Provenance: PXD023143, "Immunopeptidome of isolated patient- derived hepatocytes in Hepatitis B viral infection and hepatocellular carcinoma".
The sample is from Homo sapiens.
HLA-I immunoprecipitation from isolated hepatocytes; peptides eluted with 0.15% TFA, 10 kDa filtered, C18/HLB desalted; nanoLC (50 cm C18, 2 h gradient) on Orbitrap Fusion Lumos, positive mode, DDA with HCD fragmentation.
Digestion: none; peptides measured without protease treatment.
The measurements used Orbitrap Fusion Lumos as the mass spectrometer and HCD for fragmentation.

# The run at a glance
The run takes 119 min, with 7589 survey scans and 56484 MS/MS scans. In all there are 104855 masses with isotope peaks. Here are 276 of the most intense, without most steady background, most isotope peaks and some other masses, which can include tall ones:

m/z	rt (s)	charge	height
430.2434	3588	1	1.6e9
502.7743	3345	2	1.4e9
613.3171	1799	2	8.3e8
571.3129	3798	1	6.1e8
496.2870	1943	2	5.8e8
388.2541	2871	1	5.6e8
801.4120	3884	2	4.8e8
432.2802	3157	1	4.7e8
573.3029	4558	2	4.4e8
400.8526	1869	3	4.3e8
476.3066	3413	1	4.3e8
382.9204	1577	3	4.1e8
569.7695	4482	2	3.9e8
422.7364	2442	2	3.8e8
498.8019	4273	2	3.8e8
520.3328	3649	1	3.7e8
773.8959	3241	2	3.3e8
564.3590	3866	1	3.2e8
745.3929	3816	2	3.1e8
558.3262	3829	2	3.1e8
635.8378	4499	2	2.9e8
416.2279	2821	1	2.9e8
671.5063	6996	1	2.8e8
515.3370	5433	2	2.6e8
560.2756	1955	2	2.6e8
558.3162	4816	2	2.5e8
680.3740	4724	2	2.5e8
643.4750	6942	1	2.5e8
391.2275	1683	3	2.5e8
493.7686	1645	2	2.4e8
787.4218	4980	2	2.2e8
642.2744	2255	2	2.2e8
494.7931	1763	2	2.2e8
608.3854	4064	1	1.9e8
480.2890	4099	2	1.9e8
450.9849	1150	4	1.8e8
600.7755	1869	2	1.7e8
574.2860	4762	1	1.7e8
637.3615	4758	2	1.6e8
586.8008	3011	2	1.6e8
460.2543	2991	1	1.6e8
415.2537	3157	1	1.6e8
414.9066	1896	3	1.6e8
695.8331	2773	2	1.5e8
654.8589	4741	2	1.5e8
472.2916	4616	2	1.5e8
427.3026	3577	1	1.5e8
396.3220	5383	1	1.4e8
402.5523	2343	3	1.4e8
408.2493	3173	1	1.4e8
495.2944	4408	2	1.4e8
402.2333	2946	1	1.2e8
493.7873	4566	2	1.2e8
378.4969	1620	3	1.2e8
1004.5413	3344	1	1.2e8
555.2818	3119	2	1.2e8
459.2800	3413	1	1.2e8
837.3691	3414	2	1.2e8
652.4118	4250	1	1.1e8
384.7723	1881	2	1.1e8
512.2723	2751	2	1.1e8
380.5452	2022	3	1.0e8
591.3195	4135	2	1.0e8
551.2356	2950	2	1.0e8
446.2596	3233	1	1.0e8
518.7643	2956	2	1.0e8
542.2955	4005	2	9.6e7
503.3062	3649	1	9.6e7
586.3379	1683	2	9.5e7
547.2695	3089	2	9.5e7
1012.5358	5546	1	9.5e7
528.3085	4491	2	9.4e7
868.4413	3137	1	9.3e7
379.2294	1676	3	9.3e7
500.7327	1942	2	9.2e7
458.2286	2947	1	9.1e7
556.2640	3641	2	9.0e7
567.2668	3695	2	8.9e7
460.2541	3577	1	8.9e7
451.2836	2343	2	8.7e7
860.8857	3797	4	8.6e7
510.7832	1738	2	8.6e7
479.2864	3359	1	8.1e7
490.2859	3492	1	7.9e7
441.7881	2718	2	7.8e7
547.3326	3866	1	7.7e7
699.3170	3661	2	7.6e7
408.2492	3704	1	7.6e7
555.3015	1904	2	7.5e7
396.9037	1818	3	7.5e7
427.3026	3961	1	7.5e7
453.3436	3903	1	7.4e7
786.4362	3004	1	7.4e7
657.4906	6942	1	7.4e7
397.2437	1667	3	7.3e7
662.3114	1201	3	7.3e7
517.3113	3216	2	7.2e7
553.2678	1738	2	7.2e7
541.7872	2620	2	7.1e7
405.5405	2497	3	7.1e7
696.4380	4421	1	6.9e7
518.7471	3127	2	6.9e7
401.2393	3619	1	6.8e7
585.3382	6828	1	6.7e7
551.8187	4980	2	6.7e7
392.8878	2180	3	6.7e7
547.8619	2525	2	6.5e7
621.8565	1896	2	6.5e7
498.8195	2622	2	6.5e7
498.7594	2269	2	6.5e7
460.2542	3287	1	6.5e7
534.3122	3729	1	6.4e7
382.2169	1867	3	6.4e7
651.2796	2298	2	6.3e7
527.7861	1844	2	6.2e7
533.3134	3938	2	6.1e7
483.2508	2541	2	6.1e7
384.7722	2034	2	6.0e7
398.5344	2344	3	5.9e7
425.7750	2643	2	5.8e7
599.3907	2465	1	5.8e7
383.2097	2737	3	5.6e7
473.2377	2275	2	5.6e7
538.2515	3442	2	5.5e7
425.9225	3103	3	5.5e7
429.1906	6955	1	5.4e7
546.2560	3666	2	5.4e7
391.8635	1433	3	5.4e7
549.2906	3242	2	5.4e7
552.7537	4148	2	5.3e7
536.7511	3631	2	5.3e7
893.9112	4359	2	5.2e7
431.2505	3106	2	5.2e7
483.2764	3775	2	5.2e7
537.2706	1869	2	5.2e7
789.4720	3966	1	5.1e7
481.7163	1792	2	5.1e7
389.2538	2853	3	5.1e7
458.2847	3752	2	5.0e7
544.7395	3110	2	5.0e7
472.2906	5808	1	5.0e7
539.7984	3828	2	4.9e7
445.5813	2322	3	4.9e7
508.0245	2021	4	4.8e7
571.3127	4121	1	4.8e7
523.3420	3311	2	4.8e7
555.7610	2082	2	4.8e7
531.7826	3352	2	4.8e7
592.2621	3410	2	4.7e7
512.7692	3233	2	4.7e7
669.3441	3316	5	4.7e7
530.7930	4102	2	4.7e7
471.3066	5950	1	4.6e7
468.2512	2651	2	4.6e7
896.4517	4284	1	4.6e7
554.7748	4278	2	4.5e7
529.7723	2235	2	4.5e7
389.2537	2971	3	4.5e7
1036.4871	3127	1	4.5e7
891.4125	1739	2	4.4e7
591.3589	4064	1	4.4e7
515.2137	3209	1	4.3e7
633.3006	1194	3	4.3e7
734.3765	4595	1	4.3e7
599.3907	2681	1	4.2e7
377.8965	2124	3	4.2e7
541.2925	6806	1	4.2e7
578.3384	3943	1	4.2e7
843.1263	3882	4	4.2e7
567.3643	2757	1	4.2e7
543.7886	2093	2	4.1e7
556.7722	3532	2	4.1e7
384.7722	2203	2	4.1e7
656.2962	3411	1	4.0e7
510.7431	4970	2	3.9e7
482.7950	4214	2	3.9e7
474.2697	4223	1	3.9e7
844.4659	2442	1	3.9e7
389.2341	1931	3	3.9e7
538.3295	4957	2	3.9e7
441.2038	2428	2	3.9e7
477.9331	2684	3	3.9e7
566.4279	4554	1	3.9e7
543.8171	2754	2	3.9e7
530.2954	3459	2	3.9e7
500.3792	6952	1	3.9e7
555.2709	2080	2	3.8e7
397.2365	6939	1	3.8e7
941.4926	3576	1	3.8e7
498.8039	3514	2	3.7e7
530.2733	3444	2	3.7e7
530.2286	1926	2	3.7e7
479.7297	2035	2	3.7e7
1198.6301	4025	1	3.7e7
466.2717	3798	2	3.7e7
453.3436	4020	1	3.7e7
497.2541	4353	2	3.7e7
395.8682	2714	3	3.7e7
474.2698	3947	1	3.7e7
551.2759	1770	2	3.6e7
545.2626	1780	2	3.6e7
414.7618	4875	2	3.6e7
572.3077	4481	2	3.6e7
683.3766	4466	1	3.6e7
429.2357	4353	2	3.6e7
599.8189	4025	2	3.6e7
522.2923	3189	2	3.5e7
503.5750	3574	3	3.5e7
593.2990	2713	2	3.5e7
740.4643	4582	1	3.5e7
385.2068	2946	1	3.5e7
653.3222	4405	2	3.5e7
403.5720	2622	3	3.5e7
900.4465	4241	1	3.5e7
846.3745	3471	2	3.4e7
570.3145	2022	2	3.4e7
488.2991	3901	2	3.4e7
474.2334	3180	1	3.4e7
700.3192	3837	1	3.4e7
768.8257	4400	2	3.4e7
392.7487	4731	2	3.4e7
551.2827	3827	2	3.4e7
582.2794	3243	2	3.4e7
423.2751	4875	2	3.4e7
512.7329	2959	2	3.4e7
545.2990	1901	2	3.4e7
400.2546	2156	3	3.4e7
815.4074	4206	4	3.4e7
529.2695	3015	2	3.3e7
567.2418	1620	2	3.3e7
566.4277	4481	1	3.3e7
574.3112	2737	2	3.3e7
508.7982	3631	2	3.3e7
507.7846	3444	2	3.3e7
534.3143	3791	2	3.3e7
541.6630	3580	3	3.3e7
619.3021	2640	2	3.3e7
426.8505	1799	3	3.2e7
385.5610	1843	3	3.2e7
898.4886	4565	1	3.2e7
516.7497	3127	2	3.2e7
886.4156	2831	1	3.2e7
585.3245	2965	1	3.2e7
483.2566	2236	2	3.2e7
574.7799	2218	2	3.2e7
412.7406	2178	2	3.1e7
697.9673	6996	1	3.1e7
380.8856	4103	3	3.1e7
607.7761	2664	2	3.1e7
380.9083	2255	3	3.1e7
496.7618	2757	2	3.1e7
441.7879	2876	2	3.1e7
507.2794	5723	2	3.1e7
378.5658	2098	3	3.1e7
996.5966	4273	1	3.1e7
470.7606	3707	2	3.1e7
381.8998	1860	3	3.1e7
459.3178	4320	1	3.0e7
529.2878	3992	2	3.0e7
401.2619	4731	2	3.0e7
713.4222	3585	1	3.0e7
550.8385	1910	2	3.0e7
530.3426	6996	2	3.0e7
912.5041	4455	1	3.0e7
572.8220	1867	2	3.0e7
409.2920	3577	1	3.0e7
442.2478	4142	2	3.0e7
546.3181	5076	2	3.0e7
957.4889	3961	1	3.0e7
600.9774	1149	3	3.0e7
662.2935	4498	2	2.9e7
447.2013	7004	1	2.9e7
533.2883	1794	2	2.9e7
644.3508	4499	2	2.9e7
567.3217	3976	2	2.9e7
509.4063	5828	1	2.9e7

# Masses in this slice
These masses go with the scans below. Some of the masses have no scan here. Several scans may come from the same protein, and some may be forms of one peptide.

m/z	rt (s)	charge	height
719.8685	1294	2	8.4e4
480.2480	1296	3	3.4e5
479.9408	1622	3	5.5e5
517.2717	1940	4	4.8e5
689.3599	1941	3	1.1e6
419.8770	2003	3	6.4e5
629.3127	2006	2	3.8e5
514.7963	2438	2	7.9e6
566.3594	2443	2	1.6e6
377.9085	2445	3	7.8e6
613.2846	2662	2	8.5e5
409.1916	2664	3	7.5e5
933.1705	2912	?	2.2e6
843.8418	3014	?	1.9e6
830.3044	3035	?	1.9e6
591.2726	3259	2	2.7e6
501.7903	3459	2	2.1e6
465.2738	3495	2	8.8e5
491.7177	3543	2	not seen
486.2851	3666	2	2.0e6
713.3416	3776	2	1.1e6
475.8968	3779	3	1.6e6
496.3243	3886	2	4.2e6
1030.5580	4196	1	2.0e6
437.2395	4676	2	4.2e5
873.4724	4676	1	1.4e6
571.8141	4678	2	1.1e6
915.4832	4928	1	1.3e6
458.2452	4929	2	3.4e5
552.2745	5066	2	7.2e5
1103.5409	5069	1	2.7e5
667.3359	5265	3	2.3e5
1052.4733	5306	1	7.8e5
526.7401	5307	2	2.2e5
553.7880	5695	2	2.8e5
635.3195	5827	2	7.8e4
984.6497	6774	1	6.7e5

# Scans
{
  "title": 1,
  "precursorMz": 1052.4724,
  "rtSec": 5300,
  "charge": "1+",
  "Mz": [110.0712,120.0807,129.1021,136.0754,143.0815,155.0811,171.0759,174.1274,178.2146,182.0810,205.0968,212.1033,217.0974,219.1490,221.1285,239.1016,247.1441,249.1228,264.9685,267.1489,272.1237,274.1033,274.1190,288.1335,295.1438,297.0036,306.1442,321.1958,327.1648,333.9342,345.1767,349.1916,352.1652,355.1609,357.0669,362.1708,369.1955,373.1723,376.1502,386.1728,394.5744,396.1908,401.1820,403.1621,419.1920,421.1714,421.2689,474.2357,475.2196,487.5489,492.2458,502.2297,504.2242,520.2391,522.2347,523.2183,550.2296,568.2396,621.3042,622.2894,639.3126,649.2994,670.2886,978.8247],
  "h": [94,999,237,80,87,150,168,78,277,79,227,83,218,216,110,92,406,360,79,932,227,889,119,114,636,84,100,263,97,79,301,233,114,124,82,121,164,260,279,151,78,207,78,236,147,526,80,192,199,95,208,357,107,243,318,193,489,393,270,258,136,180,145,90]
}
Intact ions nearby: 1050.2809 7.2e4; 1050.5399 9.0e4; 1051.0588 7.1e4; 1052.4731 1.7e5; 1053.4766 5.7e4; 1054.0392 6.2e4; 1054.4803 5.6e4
What it could be:
  FFTGDVFGY (confidence 0.95)
Source protein: SUMO-activating enzyme subunit 1 (SAE1, Q9UBE0)
What each peak is:
120.0807  imm F
267.1489  a2
274.1033  int TGD
295.1438  b2
421.1714  int FTGD
550.2296  b5-H2O
568.2396  b5
373.1723  int TGDV
272.1237  int GDV
396.1908  b3
649.2994  b6-H2O
386.1728  y3
419.1920  int GDVF
362.1708  int DVF
288.1335  int FTG-H2O
306.1442  int FTG
239.1016  y2
136.0754  imm Y
182.0810  y1

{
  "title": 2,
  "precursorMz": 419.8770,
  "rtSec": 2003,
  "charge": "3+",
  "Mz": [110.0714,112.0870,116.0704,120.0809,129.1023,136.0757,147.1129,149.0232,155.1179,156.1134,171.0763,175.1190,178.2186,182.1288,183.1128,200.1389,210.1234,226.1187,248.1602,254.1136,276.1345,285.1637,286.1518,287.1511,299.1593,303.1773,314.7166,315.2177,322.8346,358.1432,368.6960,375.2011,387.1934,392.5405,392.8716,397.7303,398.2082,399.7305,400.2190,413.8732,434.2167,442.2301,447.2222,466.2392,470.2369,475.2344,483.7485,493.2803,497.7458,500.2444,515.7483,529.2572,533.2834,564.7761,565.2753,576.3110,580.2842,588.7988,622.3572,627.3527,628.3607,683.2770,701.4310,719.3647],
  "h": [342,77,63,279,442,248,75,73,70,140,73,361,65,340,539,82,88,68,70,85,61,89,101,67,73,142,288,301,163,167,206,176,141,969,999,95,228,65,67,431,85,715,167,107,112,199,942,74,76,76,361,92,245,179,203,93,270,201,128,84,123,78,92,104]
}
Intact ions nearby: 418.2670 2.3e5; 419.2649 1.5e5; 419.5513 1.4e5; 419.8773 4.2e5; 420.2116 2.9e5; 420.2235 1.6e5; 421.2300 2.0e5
What it could be:
  QVM[+15.9949]FRNYQR (confidence 0.99)
Source protein: Chromodomain-helicase-DNA-binding protein 4 (CHD4, Q14839)
What each peak is:
483.7485  y7-CH4SO^2
442.2301  y6^2
413.8732  precursor-H2O^3
175.1190  y1
515.7483  y7^2
120.0809  imm F
580.2842  y4
136.0757  imm Y
368.6960  y5^2
358.1432  b3-NH3
303.1773  y2
466.2392  y3
719.3647  y5-NH3
286.1518  y2-NH3
210.1234  b2-H2O
434.2167  int RNY
200.1389  a2
112.0870  imm R-NH3

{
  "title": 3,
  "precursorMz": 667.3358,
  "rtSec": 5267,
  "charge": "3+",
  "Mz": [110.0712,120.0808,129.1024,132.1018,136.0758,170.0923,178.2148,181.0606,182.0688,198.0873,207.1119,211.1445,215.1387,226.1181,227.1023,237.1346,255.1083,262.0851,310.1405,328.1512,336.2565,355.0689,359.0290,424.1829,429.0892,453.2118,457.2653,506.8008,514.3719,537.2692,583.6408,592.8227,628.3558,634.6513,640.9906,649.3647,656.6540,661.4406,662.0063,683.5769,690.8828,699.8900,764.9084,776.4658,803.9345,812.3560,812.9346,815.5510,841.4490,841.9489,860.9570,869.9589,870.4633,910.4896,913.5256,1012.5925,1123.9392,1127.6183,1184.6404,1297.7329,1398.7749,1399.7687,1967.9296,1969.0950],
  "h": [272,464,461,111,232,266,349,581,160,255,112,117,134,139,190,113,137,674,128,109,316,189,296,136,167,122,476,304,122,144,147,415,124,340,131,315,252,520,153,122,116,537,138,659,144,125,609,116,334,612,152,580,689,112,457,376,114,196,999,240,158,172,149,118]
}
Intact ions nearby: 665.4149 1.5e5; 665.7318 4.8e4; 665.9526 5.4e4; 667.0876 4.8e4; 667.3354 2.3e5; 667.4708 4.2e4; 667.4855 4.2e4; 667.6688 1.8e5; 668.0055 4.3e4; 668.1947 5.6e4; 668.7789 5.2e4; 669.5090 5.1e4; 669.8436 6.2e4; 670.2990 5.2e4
What it could be:
  NM[+15.9949]GGPETLGDVHDFLLRL (confidence 0.99)
Source protein: Ferrochelatase, mitochondrial (FECH, P22830)
What each peak is:
1184.6404  y10
870.4633  y16^2 13C
262.0851  b2
776.4658  y6
841.9489  y15^2 13C
812.9346  y14^2
869.9589  y16^2
699.8900  y12^2
661.4406  y5
457.2653  y7^2
120.0808  imm F
913.5256  y7
592.8227  y10^2
1012.5925  y8
841.4490  y15^2
649.3647  y11^2
506.8008  y8^2
110.0712  imm H
198.0873  b2-CH4SO
1297.7329  y11
1127.6183  y9
227.1023  int PE
1399.7687  y12 13C
1398.7749  y12
860.9570  y16-H2O^2
803.9345  y14-H2O^2
255.1083  b3-CH4SO
215.1387  int TL
310.1405  int PET-H2O
514.3719  y4
690.8828  y12-H2O^2
237.1346  int VH
132.1018  y1
328.1512  int PET

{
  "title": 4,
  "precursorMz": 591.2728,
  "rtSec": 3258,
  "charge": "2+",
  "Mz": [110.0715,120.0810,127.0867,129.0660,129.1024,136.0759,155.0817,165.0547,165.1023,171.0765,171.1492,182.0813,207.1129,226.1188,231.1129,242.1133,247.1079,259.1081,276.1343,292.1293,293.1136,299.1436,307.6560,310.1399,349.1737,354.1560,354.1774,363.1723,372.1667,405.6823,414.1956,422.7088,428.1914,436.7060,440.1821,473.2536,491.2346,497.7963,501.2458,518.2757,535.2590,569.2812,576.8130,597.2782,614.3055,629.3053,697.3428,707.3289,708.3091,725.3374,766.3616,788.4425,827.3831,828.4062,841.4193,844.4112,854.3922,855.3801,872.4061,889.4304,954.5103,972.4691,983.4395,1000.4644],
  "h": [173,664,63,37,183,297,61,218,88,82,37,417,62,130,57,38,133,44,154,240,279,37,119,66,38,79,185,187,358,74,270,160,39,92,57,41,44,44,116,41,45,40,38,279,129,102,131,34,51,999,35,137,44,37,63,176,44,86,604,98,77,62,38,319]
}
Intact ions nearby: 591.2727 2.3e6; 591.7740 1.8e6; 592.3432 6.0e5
What it could be:
  SFHPQQFQY (confidence 0.99)
Source protein: Phytanoyl-CoA dioxygenase, peroxisomal (PHYH, O14832)
What each peak is:
725.3374  b6
120.0810  imm F
872.4061  b7
182.0813  y1
372.1667  b3
1000.4644  b8
136.0759  imm Y
597.2782  b5
293.1136  y2-NH3
292.1293  y2-H2O
363.1723  b6^2
354.1774  int PQQ
844.4112  a7
110.0715  imm H
276.1343  int QF
697.3428  a6
226.1188  int PQ
501.2458  int PQQF
629.3053  int PQQFQ
436.7060  b7^2
855.3801  b7-NH3
354.1560  b3-H2O
310.1399  y2
207.1129  a2
972.4691  a8
440.1821  y3-NH3
708.3091  b6-NH3
854.3922  b7-H2O
491.2346  int HPQQ
569.2812  a5
428.1914  b7-NH3^2
983.4395  b8-NH3
299.1436  b5^2
707.3289  b6-H2O

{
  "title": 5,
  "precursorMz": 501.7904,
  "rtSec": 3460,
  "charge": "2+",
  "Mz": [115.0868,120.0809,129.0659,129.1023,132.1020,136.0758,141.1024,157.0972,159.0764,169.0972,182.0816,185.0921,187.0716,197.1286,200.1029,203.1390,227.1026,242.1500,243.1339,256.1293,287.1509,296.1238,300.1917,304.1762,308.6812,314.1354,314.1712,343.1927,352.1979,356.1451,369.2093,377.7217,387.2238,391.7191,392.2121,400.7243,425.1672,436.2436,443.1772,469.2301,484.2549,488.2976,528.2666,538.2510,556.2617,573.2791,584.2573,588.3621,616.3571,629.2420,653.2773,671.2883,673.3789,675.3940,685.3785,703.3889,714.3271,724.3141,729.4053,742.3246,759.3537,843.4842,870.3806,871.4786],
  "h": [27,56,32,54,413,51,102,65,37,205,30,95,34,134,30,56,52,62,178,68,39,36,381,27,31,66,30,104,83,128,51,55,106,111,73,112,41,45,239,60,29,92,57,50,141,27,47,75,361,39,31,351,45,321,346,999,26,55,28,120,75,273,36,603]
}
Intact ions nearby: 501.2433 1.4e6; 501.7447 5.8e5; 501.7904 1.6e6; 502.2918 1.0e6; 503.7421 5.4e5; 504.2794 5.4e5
What it could be:
  FRALQSPAL (confidence 0.99)
Source protein: Ras GTPase-activating-like protein IQGAP1 (IQGAP1, P46940)
What each peak is:
703.3889  b6
871.4786  b8
132.1020  y1
300.1917  y3
616.3571  b5
685.3785  b6-H2O
675.3940  a6
843.4842  a8
169.0972  int PA
400.7243  b7^2
391.7191  b7-H2O^2
387.2238  y4
343.1927  b6-H2O^2
141.1024  int PA-CO
488.2976  b4
352.1979  b6^2
588.3621  a5
392.2121  b7-NH3^2
256.1293  int SPA
242.1500  int LQ
120.0809  imm F
203.1390  y2
369.2093  y4-H2O
436.2436  b8^2
287.1509  b2-NH3
308.6812  b5^2
304.1762  b2
Another precursor seems to contribute: SPEEIDAQL [z=2] - b2 185.0921, b3 314.1354, b4 443.1772, b5 556.2617, b6 671.2883, b7 742.3246, b8 870.3806

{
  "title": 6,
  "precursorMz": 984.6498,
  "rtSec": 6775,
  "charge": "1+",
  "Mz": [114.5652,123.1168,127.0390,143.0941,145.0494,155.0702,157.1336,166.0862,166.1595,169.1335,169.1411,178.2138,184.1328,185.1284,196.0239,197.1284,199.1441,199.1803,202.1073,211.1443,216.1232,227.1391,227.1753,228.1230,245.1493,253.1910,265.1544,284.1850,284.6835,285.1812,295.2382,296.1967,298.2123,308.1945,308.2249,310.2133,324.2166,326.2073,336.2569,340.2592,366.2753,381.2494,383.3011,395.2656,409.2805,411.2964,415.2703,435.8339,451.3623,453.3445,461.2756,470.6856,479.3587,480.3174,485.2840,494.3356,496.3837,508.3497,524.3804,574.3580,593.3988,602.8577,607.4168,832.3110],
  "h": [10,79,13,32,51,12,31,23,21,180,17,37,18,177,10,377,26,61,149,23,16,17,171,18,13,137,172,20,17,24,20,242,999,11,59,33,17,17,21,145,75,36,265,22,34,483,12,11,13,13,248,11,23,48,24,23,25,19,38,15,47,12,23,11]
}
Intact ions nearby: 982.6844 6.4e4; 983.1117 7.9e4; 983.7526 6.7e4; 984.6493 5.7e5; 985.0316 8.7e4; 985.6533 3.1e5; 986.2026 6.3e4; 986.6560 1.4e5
What it could be:
  IAILIPVVF (confidence 0.99)
Source protein: Transmembrane 7 superfamily member 3 (TM7SF3, Q9NS93)
What each peak is:
298.2123  b3
411.2964  b4
197.1284  int PV
383.3011  a4
461.2756  y4
296.1967  int PVV
169.1335  int PV-CO
185.1284  b2
265.1544  y2
227.1753  int IL
340.2592  int ILI
199.1803  int IL-CO
524.3804  b5
409.2805  int IPVV
310.2133  int IPV
157.1336  a2
199.1441  int VV
496.3837  a5
211.1443  int IP
166.0862  y1
574.3580  y5

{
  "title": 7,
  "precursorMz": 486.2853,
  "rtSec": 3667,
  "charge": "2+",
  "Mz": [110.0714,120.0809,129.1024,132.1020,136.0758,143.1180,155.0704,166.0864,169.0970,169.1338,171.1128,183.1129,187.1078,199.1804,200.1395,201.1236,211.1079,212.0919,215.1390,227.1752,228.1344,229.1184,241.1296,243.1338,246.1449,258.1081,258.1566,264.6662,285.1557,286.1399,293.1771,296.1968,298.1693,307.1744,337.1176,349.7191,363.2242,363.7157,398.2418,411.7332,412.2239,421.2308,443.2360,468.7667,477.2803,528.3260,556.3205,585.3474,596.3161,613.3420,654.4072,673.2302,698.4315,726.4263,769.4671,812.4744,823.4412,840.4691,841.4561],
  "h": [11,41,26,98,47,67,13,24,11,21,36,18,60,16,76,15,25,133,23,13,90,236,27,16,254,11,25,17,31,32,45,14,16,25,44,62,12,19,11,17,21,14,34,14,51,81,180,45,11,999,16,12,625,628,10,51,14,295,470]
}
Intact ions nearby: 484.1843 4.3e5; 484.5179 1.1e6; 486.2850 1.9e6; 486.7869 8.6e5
What it could be:
  TRAGGLGINL (confidence 0.50)
  TRAGGLGLNL (confidence 0.50)
The sequence fits with Ile and with Leu.
Source protein: Chromodomain-helicase-DNA-binding protein 4 (CHD4, Q14839) (or a close relative)
What each peak is (top candidate):
613.3420  b7
726.4263  b8
698.4315  a8
840.4691  b9
246.1449  y2
229.1184  y2-NH3
556.3205  b6
132.1020  y1
228.1344  y2-H2O
528.3260  a6
143.1180  int GL-CO
812.4744  a9
477.2803  precursor-H2O^2
585.3474  a7
171.1128  int GL
443.2360  b5
285.1557  int GIN
241.1296  b2-NH3
307.1744  b7^2
258.1566  b2
412.2239  b9-NH3^2
363.7157  b8^2
411.7332  b9-H2O^2
298.1693  b7-H2O^2
823.4412  b9-NH3
398.2418  y4-H2O
596.3161  b7-NH3

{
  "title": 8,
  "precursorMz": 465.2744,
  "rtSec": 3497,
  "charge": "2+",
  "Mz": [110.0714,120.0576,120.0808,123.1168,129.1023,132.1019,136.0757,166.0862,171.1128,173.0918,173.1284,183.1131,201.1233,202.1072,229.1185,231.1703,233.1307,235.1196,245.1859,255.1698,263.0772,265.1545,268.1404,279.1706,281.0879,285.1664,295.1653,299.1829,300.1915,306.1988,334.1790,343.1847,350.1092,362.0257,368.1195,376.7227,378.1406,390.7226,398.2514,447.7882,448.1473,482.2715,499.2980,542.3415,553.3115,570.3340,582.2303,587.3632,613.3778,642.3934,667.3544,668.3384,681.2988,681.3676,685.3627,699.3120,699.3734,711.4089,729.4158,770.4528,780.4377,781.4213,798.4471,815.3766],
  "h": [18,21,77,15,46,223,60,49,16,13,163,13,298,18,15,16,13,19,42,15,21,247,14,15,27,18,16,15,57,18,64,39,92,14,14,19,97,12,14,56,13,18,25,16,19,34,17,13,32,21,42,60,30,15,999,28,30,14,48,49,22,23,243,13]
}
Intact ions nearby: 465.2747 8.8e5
What it could be:
  QRITADLL (confidence 0.95)
Source protein: Septin-9 (SEPTIN9, Q9UHD8)
What each peak is:
685.3627  b6
201.1233  int DL-CO
798.4471  b7
132.1019  y1
334.1790  b6-H2O^2
668.3384  b6-NH3
770.4528  a7
245.1859  y2
667.3544  b6-H2O
343.1847  b6^2
570.3340  b5
499.2980  b4
781.4213  b7-NH3
780.4377  b7-H2O
553.3115  b5-NH3
285.1664  b2
482.2715  b4-NH3
542.3415  a5
229.1185  int DL
268.1404  b2-NH3
398.2514  b3
173.0918  int TA
390.7226  b7-H2O^2

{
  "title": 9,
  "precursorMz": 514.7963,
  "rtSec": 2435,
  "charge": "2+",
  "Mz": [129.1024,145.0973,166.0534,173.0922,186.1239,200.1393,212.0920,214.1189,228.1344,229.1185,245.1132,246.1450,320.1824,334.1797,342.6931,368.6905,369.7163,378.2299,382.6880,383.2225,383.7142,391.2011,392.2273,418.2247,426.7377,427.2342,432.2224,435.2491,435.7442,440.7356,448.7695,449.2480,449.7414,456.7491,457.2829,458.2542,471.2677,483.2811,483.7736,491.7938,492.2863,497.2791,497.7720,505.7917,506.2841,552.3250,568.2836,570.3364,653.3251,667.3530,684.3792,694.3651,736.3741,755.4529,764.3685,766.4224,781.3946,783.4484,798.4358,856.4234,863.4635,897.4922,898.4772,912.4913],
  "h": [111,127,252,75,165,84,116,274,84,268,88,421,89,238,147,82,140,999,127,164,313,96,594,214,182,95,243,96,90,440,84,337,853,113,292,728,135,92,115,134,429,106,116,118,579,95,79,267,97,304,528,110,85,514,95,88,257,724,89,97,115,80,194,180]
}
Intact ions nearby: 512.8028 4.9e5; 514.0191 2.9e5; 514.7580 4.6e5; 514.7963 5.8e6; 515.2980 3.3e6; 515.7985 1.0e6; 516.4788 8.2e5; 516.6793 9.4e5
What it could be:
  DRAKVNVNL (confidence 0.99)
Source protein: Ras GTPase-activating-like protein IQGAP1 (IQGAP1, P46940)
What each peak is:
783.4484  b7
392.2273  b7^2
506.2841  precursor-NH3^2
684.3792  b6
755.4529  a7
440.7356  b8-NH3^2
246.1450  y2
449.2480  b8^2
383.7142  b7-NH3^2
667.3530  b6-NH3
457.2829  y8^2
214.1189  int VN
229.1185  y2-NH3
570.3364  b5
334.1797  b6-NH3^2
186.1239  int VN-CO
383.2225  b7-H2O^2
342.6931  b6^2
471.2677  b4
505.7917  precursor-H2O^2
552.3250  b5-H2O
766.4224  b7-NH3
448.7695  y8-NH3^2
228.1344  y2-H2O
200.1393  int AK
897.4922  b8

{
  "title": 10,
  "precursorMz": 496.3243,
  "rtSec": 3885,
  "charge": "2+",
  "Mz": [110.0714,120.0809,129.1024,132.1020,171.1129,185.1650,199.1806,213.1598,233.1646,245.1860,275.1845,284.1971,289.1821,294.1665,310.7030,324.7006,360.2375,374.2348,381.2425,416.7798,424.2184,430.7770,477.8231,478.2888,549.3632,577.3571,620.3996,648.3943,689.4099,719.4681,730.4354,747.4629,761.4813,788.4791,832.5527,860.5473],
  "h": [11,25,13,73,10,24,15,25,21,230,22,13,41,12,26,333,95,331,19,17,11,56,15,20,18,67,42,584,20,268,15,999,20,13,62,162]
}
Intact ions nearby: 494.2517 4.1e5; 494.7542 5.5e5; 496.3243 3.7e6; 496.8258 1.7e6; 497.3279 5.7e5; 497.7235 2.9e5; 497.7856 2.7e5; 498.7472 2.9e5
What it could be:
  HRALVAVLL (confidence 0.99)
Source protein: Stalled ribosome sensor GCN1 (GCN1, Q92616)
What each peak is:
747.4629  b7
648.3943  b6
324.7006  b6^2
374.2348  b7^2
719.4681  a7
245.1860  y2
860.5473  b8
132.1020  y1
577.3571  b5
832.5527  a8
430.7770  b8^2
620.3996  a6
289.1821  b5^2
213.1598  int LV
185.1650  int LV-CO
478.2888  b4
549.3632  a5
730.4354  b7-NH3
284.1971  int ALV
294.1665  b2
110.0714  imm H
171.1129  int VA

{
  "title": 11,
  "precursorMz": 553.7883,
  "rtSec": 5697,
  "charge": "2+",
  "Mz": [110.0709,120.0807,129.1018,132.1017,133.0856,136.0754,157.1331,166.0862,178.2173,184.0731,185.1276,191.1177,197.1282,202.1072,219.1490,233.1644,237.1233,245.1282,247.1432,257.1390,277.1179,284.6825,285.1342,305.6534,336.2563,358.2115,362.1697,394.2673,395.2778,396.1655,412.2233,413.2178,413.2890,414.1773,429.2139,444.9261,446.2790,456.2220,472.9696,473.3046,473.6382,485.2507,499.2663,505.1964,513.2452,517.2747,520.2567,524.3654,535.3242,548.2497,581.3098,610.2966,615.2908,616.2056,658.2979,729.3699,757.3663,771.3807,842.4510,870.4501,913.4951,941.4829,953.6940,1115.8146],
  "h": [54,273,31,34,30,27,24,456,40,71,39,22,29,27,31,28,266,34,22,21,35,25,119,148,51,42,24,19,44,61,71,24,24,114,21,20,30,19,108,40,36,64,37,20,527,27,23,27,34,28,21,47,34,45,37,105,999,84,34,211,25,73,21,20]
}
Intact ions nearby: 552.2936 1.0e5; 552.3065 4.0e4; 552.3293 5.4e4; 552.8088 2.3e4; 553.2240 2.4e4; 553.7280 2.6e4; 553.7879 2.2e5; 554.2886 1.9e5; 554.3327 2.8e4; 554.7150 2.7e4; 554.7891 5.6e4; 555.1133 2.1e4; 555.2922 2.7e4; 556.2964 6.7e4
What it could be:
  HFEVPFIAF (confidence 0.99)
Source protein: Transcription elongation factor SPT6 (SUPT6H, Q7KZ85)
What each peak is:
757.3663  b6
513.2452  b4
166.0862  y1
120.0807  imm F
237.1233  y2
870.4501  b7
305.6534  b5^2
285.1342  b2
414.1773  b3
729.3699  a6
941.4829  b8
485.2507  a4
396.1655  b3-H2O
110.0709  imm H
610.2966  b5
358.2115  int PFI
185.1276  int IA
277.1179  int FE
842.4510  a7
245.1282  int PF
197.1282  int VP
913.4951  a8
157.1331  int IA-CO
257.1390  a2

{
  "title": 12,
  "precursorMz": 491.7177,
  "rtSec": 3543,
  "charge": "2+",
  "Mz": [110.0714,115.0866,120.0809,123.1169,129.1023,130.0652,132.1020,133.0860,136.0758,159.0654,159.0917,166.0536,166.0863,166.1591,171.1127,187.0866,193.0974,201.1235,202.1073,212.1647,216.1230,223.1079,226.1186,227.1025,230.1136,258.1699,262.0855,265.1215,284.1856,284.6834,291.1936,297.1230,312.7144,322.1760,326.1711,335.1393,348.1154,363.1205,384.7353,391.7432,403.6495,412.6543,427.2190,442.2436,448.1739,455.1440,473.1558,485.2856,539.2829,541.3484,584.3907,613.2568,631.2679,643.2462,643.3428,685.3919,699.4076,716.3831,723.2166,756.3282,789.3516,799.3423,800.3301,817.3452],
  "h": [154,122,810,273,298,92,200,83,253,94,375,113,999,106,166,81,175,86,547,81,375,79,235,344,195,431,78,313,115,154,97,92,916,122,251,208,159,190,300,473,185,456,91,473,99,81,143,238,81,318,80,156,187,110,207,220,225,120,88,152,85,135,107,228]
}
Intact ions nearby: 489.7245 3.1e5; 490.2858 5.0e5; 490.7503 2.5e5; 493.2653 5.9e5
What it could be:
  KDNEGSWF (confidence 0.55)
Source protein: Protein NipSnap homolog 1 (NIPSNAP1, Q9BPW8), if the peptide is right
What each peak is:
166.0863  y1
120.0809  imm F
159.0917  imm W
227.1025  b2-NH3
226.1186  b2-H2O
817.3452  b7
631.2679  b6
613.2568  b6-H2O
799.3423  b7-H2O
800.3301  b7-NH3
789.3516  a7

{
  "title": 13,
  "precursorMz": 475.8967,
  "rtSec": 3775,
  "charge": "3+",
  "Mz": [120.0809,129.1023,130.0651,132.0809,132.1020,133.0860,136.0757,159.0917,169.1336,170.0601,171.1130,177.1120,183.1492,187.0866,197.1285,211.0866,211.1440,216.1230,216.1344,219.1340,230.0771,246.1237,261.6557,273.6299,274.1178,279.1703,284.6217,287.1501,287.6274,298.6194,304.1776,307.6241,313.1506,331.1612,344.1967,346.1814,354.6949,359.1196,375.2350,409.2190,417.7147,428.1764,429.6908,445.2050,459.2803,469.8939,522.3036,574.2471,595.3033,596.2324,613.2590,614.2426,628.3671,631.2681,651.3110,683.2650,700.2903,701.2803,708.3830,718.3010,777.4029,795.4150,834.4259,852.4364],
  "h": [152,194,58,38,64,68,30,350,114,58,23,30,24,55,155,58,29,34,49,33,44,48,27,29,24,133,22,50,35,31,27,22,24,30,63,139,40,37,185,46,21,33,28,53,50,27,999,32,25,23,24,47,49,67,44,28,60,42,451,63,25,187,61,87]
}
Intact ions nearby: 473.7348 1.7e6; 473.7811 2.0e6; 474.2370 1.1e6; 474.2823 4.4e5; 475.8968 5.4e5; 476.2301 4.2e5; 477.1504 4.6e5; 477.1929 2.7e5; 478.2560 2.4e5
What it could be:
  SKDNEGSWFRSL (confidence 0.98)
Source protein: Protein NipSnap homolog 1 (NIPSNAP1, Q9BPW8)
What each peak is:
522.3036  y4
708.3830  y5
159.0917  imm W
795.4150  y6
375.2350  y3
120.0809  imm F
346.1814  y5-NH3^2
852.4364  y7
631.2681  b6
132.1020  y1
718.3010  b7
834.4259  y7-H2O
700.2903  b7-H2O
445.2050  b4
216.1344  b2
246.1237  int SW-CO
614.2426  b6-NH3
230.0771  int DN
701.2803  b7-NH3
354.6949  y5^2
359.1196  int DNE
287.6274  b5^2
428.1764  b4-NH3
219.1340  y2
574.2471  b5
331.1612  b3
261.6557  y4^2
304.1776  int FR
469.8939  precursor-H2O^3
777.4029  y6-H2O
613.2590  b6-H2O
313.1506  b3-H2O
274.1178  int SW
307.6241  b6-NH3^2
417.7147  y7-H2O^2

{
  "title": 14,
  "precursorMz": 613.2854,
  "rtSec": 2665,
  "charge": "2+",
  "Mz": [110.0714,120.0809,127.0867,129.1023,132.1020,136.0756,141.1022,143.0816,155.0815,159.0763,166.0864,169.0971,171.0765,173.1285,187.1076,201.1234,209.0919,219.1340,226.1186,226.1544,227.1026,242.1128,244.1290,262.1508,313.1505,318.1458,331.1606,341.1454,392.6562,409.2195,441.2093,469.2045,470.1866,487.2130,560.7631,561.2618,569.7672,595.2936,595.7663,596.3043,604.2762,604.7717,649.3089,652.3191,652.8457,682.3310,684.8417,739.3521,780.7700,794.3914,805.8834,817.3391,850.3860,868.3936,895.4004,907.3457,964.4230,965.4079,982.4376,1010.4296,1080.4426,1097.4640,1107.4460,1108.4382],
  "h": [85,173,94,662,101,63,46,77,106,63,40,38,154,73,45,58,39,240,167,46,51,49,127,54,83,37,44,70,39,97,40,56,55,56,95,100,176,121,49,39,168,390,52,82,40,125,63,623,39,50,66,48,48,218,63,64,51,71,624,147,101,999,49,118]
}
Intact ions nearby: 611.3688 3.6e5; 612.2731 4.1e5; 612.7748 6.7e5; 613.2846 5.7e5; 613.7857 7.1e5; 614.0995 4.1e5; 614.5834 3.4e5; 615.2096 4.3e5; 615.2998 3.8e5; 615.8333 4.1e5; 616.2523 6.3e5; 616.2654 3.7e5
What it could be:
  KDNEGSWFRS (confidence 0.99)
Source protein: Protein NipSnap homolog 1 (NIPSNAP1, Q9BPW8)
What each peak is:
1097.4640  y9
982.4376  y8
739.3521  y6
604.7717  precursor-NH3^2
868.3936  y7
120.0809  imm F
604.2762  precursor-H2O^2
226.1186  b2-H2O
244.1290  b2
682.3310  y5
595.2936  y4
1080.4426  y9-NH3
561.2618  b9^2 13C
409.2195  y3
560.7631  b9^2
965.4079  y8-NH3
341.1454  b3-NH3
487.2130  b4
469.2045  b4-H2O
470.1866  b4-NH3
262.1508  y2
227.1026  b2-NH3
964.4230  b8
850.3860  y7-H2O
817.3391  b7

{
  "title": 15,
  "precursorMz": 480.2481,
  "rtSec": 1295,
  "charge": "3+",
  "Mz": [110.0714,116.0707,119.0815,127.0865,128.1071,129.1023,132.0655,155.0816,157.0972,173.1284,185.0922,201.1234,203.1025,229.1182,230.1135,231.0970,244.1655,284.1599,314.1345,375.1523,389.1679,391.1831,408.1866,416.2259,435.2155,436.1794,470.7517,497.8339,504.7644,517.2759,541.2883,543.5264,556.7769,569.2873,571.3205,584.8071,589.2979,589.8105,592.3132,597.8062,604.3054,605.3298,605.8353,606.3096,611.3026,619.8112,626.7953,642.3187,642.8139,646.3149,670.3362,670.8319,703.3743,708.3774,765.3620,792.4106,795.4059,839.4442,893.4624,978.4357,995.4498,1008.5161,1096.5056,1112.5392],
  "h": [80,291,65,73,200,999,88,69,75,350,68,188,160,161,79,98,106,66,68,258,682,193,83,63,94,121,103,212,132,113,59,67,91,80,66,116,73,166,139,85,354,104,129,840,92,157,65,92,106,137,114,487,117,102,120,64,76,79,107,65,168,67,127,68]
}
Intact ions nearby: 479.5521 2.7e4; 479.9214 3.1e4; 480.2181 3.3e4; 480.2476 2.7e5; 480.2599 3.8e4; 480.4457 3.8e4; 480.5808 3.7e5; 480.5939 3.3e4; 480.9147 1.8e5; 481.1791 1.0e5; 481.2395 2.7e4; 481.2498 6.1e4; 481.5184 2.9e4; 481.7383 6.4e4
What it could be:
  VTTETAQHAQGAKP (confidence 0.99)
Source protein: Ferrochelatase, mitochondrial (FECH, P22830)
What each peak is:
173.1284  a2
116.0707  y1
201.1234  b2
619.8112  y12^2
504.7644  y10^2
670.3362  y13^2
244.1655  y2
708.3774  y7
611.3026  y12-NH3^2
110.0714  imm H
569.2873  y11^2
1008.5161  y10
571.3205  y6
284.1599  b3-H2O

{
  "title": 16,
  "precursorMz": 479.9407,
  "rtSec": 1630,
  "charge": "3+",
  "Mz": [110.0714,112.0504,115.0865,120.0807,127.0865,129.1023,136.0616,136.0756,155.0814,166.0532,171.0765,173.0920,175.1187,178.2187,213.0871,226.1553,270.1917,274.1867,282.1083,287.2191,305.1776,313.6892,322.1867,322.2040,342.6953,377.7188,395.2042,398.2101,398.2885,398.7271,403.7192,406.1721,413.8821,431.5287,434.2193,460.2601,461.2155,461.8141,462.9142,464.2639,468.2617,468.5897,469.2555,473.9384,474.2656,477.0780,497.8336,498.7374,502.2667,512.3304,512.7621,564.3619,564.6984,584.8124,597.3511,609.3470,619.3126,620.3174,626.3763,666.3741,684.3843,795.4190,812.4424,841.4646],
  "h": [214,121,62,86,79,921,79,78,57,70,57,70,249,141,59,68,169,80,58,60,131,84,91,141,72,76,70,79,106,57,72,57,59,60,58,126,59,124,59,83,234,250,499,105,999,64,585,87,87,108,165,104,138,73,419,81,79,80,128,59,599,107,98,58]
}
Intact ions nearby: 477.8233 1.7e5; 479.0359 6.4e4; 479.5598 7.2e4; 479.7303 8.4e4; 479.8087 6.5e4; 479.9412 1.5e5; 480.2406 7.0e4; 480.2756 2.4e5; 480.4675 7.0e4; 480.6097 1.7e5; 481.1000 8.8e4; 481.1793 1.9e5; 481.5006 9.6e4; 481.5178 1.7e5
What it could be:
  RLKNNQSKFFR (confidence 0.99)
Source protein: Chromodomain-helicase-DNA-binding protein 4 (CHD4, Q14839) (or a close relative)
What each peak is:
474.2656  precursor-NH3^3
684.3843  y5
469.2555  y3
597.3511  y4
175.1187  y1
270.1917  b2
305.1776  b5-NH3^2
626.3763  b5
512.3304  b4
795.4190  y6-NH3
398.2885  b3
473.9384  precursor-H2O^3
812.4424  y6
322.1867  y2
120.0807  imm F
313.6892  b5^2
609.3470  b5-NH3
127.0865  b2-NH3^2
398.2101  y6-NH3^2
377.7188  b6^2
584.8124  y9^2
342.6953  y5^2
666.3741  y5-H2O
841.4646  b7

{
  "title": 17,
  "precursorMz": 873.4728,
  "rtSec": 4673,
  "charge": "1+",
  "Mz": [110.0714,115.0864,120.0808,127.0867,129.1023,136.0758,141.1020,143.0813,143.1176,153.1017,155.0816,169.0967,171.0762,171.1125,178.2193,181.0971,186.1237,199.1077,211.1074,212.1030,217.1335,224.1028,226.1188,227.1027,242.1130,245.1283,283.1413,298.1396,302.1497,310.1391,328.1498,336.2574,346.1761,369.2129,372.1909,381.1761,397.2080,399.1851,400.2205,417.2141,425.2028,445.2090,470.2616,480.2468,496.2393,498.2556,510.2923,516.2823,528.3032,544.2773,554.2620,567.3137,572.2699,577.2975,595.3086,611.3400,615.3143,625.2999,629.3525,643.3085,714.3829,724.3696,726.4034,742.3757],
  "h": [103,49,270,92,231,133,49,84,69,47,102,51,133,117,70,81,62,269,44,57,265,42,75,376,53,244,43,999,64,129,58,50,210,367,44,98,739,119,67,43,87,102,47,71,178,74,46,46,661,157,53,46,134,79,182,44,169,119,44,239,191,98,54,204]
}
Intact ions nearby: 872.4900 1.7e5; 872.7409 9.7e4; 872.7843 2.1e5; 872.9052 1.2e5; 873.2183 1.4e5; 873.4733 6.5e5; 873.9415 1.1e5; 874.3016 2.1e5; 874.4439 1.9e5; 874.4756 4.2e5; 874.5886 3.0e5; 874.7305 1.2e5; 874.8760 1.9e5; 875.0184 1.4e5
What it could be:
  FPTPEAVL (confidence 0.95)
Source protein: Transcription elongation factor SPT6 (SUPT6H, Q7KZ85)
What each peak is:
298.1396  int PEA
397.2080  int PEAV
528.3032  y5
120.0808  imm F
217.1335  a2
245.1283  b2
643.3085  b6
346.1761  b3
742.3757  b7
714.3829  a7
595.3086  int PTPEAV
496.2393  int PTPEA
615.3143  a6
544.2773  a5
572.2699  b5
310.1391  int TPE-H2O
625.2999  b6-H2O
399.1851  int TPEA
724.3696  b7-H2O
425.2028  int PTPE
328.1498  int TPE
726.4034  y7
554.2620  b5-H2O
510.2923  y5-H2O
629.3525  y6
611.3400  y6-H2O

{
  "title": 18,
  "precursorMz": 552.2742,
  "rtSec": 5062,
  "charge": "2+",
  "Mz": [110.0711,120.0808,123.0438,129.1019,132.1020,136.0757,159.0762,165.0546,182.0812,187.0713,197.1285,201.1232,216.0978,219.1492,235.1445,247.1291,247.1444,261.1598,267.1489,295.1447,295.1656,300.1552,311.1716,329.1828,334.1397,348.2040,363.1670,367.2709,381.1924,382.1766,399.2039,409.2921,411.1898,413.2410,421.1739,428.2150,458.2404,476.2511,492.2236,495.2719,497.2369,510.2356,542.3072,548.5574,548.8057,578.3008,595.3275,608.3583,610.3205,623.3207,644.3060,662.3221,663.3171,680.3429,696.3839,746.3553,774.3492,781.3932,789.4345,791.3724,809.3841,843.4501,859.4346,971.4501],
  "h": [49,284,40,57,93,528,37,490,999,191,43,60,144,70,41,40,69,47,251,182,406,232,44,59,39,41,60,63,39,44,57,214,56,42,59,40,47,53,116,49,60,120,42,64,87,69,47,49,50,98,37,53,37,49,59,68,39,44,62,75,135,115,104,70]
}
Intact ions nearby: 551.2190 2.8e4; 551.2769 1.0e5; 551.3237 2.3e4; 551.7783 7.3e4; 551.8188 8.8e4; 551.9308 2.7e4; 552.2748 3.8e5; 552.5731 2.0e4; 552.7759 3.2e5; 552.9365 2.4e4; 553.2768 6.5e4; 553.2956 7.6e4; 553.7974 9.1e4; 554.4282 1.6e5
What it could be:
  FFSQIGELY (confidence 0.99)
Source protein: Protein NipSnap homolog 1 (NIPSNAP1, Q9BPW8)
What each peak is:
182.0812  y1
136.0757  imm Y
295.1656  y2
120.0808  imm F
267.1489  a2
300.1552  int IGE
187.0713  int GE
295.1447  b2
216.0978  int SQ
809.3841  b7
510.2356  b4
492.2236  b4-H2O
623.3207  b5
791.3724  b7-H2O
363.1670  int FSQ
329.1828  int SQI
476.2511  int FSQI
680.3429  b6
595.3275  a5
781.3932  a7
382.1766  b3
311.1716  int SQI-H2O
413.2410  int IGEL
428.2150  int QIGE
663.3171  b6-NH3
159.0762  int GE-CO

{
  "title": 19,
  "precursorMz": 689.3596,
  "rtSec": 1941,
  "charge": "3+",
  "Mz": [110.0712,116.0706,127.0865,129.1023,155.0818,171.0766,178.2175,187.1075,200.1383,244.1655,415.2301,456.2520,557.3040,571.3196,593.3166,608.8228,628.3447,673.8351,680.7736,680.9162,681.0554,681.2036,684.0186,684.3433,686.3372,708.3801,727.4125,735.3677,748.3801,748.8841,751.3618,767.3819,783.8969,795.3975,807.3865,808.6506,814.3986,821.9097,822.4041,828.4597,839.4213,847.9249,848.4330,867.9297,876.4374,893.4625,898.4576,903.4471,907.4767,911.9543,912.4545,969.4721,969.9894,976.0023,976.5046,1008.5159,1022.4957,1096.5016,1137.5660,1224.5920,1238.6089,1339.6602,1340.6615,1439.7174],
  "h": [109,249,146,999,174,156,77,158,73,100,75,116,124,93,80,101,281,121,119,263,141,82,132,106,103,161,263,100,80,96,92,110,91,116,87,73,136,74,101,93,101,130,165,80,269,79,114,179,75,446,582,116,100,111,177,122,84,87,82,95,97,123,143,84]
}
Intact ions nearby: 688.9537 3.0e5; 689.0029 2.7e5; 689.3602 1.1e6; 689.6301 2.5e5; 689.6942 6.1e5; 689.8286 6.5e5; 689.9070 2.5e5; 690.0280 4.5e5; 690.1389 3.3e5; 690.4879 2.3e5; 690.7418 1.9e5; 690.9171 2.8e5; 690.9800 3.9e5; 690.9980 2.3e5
Compared with scan 15, this peptide measures about 627.33 Da heavier. Shared peaks include scan 15's y1, y2, y6, y7 and y10. Moved by the same mass: scan 15's b2 to 828.4597 (b10 here).
What it could be:
  KSGAAAAAVTTETAQHAQGAKP (confidence 0.99)
Source protein: Ferrochelatase, mitochondrial (FECH, P22830)
What each peak is:
912.4545  b20^2 13C
911.9543  b20^2
628.3447  b8
876.4374  b19^2
727.4125  b9
116.0706  y1
903.4471  b20-NH3^2
976.5046  b21^2 13C
848.4330  b18^2 13C
708.3801  y7
1340.6615  y13 13C
847.9249  b18^2
557.3040  b7
1339.6602  y13
1008.5159  y10
456.2520  b11-H2O^2
976.0023  b21^2
110.0712  imm H
839.4213  b18-NH3^2
244.1655  y2
1238.6089  y12
748.8841  b16^2 13C
571.3196  y6
828.4597  b10
783.8969  b17^2
1137.5660  y11
748.3801  b16^2
867.9297  b19-NH3^2
415.2301  b5
907.4767  y9
200.1383  int AK

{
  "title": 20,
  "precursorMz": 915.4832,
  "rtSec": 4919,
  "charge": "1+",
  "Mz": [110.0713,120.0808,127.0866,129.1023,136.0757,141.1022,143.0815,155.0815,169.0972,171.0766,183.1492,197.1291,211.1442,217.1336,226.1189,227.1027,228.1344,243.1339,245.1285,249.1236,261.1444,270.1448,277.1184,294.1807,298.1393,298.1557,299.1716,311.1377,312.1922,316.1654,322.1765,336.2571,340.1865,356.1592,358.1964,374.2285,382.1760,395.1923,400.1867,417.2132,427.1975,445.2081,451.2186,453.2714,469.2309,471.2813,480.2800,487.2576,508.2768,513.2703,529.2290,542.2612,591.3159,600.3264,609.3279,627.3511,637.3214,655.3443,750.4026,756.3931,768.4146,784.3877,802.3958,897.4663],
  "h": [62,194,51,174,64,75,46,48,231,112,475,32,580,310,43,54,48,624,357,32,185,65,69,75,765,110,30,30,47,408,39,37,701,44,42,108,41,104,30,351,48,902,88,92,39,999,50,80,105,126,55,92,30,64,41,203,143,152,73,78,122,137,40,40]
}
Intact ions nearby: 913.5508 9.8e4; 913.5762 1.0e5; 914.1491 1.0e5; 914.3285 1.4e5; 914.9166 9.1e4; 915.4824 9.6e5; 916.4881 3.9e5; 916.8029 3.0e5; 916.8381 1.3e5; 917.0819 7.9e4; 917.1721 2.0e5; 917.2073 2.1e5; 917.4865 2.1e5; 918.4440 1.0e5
What it could be:
  FPAEPLEL (confidence 0.99)
Source protein: Transcription elongation factor SPT6 (SUPT6H, Q7KZ85)
What each peak is:
471.2813  y4
445.2081  b4
298.1393  int PAE
340.1865  int EPL
243.1339  y2-H2O
211.1442  int PL
183.1492  int PL-CO
316.1654  b3
245.1285  b2
417.2132  a4
217.1336  a2
169.0972  int PA
627.3511  a6
120.0808  imm F
261.1444  y2
655.3443  b6
637.3214  int PAEPLE
784.3877  b7
768.4146  y7
374.2285  y3
508.2768  int PAEPL
395.1923  int PAEP
453.2714  y4-H2O
542.2612  b5
756.3931  a7
141.1022  int PA-CO
750.4026  y7-H2O
600.3264  y5
227.1027  int EP
427.1975  b4-H2O
897.4663  precursor-H2O
322.1765  int EPL-H2O
469.2309  int EPLE

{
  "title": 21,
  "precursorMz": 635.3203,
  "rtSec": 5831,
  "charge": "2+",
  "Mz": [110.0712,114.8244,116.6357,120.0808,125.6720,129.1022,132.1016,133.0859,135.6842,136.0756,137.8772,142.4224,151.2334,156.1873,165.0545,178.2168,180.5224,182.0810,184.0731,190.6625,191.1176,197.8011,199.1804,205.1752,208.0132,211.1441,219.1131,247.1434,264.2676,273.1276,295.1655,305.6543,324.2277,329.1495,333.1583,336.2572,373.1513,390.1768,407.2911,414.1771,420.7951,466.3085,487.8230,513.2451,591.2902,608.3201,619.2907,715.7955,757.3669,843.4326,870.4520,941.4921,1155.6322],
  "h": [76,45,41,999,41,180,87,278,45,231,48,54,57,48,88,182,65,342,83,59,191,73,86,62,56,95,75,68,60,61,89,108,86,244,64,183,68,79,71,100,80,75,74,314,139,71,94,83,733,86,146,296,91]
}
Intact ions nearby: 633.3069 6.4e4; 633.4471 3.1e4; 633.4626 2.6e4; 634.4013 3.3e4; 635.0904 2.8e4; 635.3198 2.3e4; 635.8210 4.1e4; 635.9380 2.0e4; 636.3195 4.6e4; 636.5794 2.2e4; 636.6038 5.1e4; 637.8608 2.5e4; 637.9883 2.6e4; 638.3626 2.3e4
Compared with scan 11, this peptide measures about 163.06 Da heavier. The peaks in common include that scan's b3, b4, b5^2, b6, b7 and b8. Moved by the same mass: that scan's y1 to 329.1495 (y2 here).
What it could be:
  HFEVPFIAFY (confidence 0.98)
Source protein: Transcription elongation factor SPT6 (SUPT6H, Q7KZ85)
What each peak is:
120.0808  imm F
757.3669  b6
182.0810  y1
513.2451  b4
941.4921  b8
329.1495  y2
136.0756  imm Y
191.1176  int AF-CO
870.4520  b7
305.6543  b5^2
414.1771  b3
110.0712  imm H
219.1131  int AF

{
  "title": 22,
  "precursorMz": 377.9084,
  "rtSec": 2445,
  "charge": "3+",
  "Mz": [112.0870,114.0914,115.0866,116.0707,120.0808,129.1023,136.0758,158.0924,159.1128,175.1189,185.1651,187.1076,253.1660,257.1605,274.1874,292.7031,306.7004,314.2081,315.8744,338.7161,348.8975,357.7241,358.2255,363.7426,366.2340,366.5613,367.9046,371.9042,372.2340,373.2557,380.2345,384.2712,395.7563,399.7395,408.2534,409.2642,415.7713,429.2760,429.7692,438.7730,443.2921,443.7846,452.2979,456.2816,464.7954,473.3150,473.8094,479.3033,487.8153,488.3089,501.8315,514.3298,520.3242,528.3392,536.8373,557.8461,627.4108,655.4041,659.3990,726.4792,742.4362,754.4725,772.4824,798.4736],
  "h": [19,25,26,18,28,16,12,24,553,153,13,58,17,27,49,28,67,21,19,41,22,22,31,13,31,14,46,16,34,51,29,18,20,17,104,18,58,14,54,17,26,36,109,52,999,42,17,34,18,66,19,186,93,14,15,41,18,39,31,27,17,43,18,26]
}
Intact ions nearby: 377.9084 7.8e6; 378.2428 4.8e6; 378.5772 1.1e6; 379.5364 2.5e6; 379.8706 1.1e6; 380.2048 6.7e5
What it could be:
  SVLRRFVVR (confidence 0.99)
Source protein: Lipid droplet-regulating VLDL assembly factor AUP1 (AUP1, Q9Y679)
What each peak is:
464.7954  y7-NH3^2
159.1128  a2
514.3298  y8-NH3^2
175.1189  y1
408.2534  y6-NH3^2
520.3242  y4
306.7004  b5^2
187.1076  b2
429.7692  b7^2
373.2557  y3
274.1874  y2
338.7161  y5^2
479.3033  b8^2
372.2340  precursor-NH3^3
659.3990  y5-NH3
380.2345  b6^2
120.0808  imm F
257.1605  y2-NH3
158.0924  y1-NH3
348.8975  y8^3
112.0870  imm R-NH3
315.8744  y7^3
742.4362  b6-NH3
371.9042  precursor-H2O^3

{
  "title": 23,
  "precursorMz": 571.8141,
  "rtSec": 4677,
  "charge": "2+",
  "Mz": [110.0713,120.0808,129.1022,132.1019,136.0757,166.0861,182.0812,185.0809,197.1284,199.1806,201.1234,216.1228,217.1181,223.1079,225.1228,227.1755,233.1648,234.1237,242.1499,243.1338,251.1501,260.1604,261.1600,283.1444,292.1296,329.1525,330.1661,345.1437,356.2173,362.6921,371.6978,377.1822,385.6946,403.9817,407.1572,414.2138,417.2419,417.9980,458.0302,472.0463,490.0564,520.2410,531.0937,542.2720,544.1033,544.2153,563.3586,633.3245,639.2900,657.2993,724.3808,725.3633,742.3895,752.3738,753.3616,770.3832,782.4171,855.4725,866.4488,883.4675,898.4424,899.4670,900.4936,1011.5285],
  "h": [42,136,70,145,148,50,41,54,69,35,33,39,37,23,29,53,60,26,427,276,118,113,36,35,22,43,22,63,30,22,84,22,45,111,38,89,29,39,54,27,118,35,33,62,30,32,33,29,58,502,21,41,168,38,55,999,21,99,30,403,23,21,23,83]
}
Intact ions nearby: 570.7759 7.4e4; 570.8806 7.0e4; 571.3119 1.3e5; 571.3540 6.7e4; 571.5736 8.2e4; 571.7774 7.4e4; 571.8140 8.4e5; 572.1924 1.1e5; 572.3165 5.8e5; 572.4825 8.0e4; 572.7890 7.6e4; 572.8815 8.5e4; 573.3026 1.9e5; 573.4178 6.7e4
What it could be:
  LHYQDLLQL (confidence 0.99)
Source protein: Ras GTPase-activating-like protein IQGAP1 (IQGAP1, P46940) (or a close relative)
What each peak is:
770.3832  b6
657.2993  b5
242.1499  y2-H2O
883.4675  b7
243.1338  y2-NH3
742.3895  a6
136.0757  imm Y
132.1019  y1
251.1501  b2
260.1604  y2
855.4725  a7
414.2138  b3
1011.5285  b8
542.2720  b4
639.2900  b5-H2O
753.3616  b6-NH3
227.1755  int LL
385.6946  b6^2
329.1525  b5^2
110.0713  imm H
407.1572  int YQD
752.3738  b6-H2O
199.1806  int LL-CO
520.2410  int YQDL
544.2153  int HYQD
866.4488  b7-NH3
356.2173  y3-NH3
377.1822  b6-NH3^2
292.1296  int YQ

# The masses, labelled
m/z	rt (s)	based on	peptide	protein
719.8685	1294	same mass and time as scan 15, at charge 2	VTTETAQHAQGAKP	FECH
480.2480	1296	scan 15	VTTETAQHAQGAKP	FECH
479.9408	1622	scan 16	RLKNNQSKFFR	CHD4 (or a close relative)
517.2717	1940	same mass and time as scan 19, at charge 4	KSGAAAAAVTTETAQHAQGAKP	FECH
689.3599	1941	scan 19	KSGAAAAAVTTETAQHAQGAKP	FECH
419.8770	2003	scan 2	QVM[+15.9949]FRNYQR	CHD4
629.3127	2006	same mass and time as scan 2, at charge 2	QVM[+15.9949]FRNYQR	CHD4
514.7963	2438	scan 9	DRAKVNVNL	IQGAP1
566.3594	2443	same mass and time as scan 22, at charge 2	SVLRRFVVR	AUP1
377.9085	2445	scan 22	SVLRRFVVR	AUP1
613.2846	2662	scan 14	KDNEGSWFRS	NIPSNAP1
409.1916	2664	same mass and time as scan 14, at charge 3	KDNEGSWFRS	NIPSNAP1
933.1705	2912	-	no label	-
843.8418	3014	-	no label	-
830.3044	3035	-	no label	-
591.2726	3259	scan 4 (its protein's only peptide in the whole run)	SFHPQQFQY	PHYH (rests on one peptide)
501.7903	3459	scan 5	FRALQSPAL	IQGAP1
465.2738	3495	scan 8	QRITADLL	SEPTIN9
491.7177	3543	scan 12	KDNEGSWF (uncertain)	NIPSNAP1, if the peptide is right
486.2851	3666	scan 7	TRAGGLGINL (I or L uncertain)	CHD4 (or a close relative)
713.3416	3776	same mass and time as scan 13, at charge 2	SKDNEGSWFRSL	NIPSNAP1
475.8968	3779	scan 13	SKDNEGSWFRSL	NIPSNAP1
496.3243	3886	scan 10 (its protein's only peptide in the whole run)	HRALVAVLL	GCN1 (rests on one peptide)
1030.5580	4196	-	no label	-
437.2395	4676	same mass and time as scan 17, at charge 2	FPTPEAVL	SUPT6H
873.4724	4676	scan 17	FPTPEAVL	SUPT6H
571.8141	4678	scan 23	LHYQDLLQL	IQGAP1 (or a close relative)
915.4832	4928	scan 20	FPAEPLEL	SUPT6H
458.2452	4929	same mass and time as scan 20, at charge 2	FPAEPLEL	SUPT6H
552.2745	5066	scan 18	FFSQIGELY	NIPSNAP1
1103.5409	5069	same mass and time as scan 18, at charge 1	FFSQIGELY	NIPSNAP1
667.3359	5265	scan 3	NM[+15.9949]GGPETLGDVHDFLLRL	FECH
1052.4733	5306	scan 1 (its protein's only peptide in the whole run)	FFTGDVFGY	SAE1 (rests on one peptide)
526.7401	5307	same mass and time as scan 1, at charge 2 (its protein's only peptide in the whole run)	FFTGDVFGY	SAE1 (rests on one peptide)
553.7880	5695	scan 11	HFEVPFIAF	SUPT6H
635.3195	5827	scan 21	HFEVPFIAFY	SUPT6H
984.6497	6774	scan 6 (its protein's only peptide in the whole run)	IAILIPVVF	TM7SF3 (rests on one peptide)

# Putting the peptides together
- Scans 2, 7 and 16: 3 peptides of Chromodomain-helicase-DNA-binding protein 4 (CHD4, Q14839). These scans cover residues 568-576, 877-887 and 1126-1135 of its 1912 residues. 2 of the peptides could also come from a close relative.
- Scans 3, 15 and 19: 3 peptides of Ferrochelatase, mitochondrial (FECH, P22830). These scans cover residues 37-58 and 75-92 of its 423 residues.
- Scans 5, 9 and 23: 3 peptides of Ras GTPase-activating-like protein IQGAP1 (IQGAP1, P46940). These scans cover residues 325-333, 1617-1625 and 1637-1645 of its 1657 residues. 1 of the peptides could also come from a close relative.
- Scans 11, 17, 20 and 21: 4 peptides of Transcription elongation factor SPT6 (SUPT6H, Q7KZ85). These scans cover residues 370-379, 562-569 and 578-585 of its 1726 residues.
- Scans 13, 14 and 18: 3 peptides of Protein NipSnap homolog 1 (NIPSNAP1, Q9BPW8). These scans cover residues 36-47 and 221-229 of its 284 residues. Scan 12 may belong here too.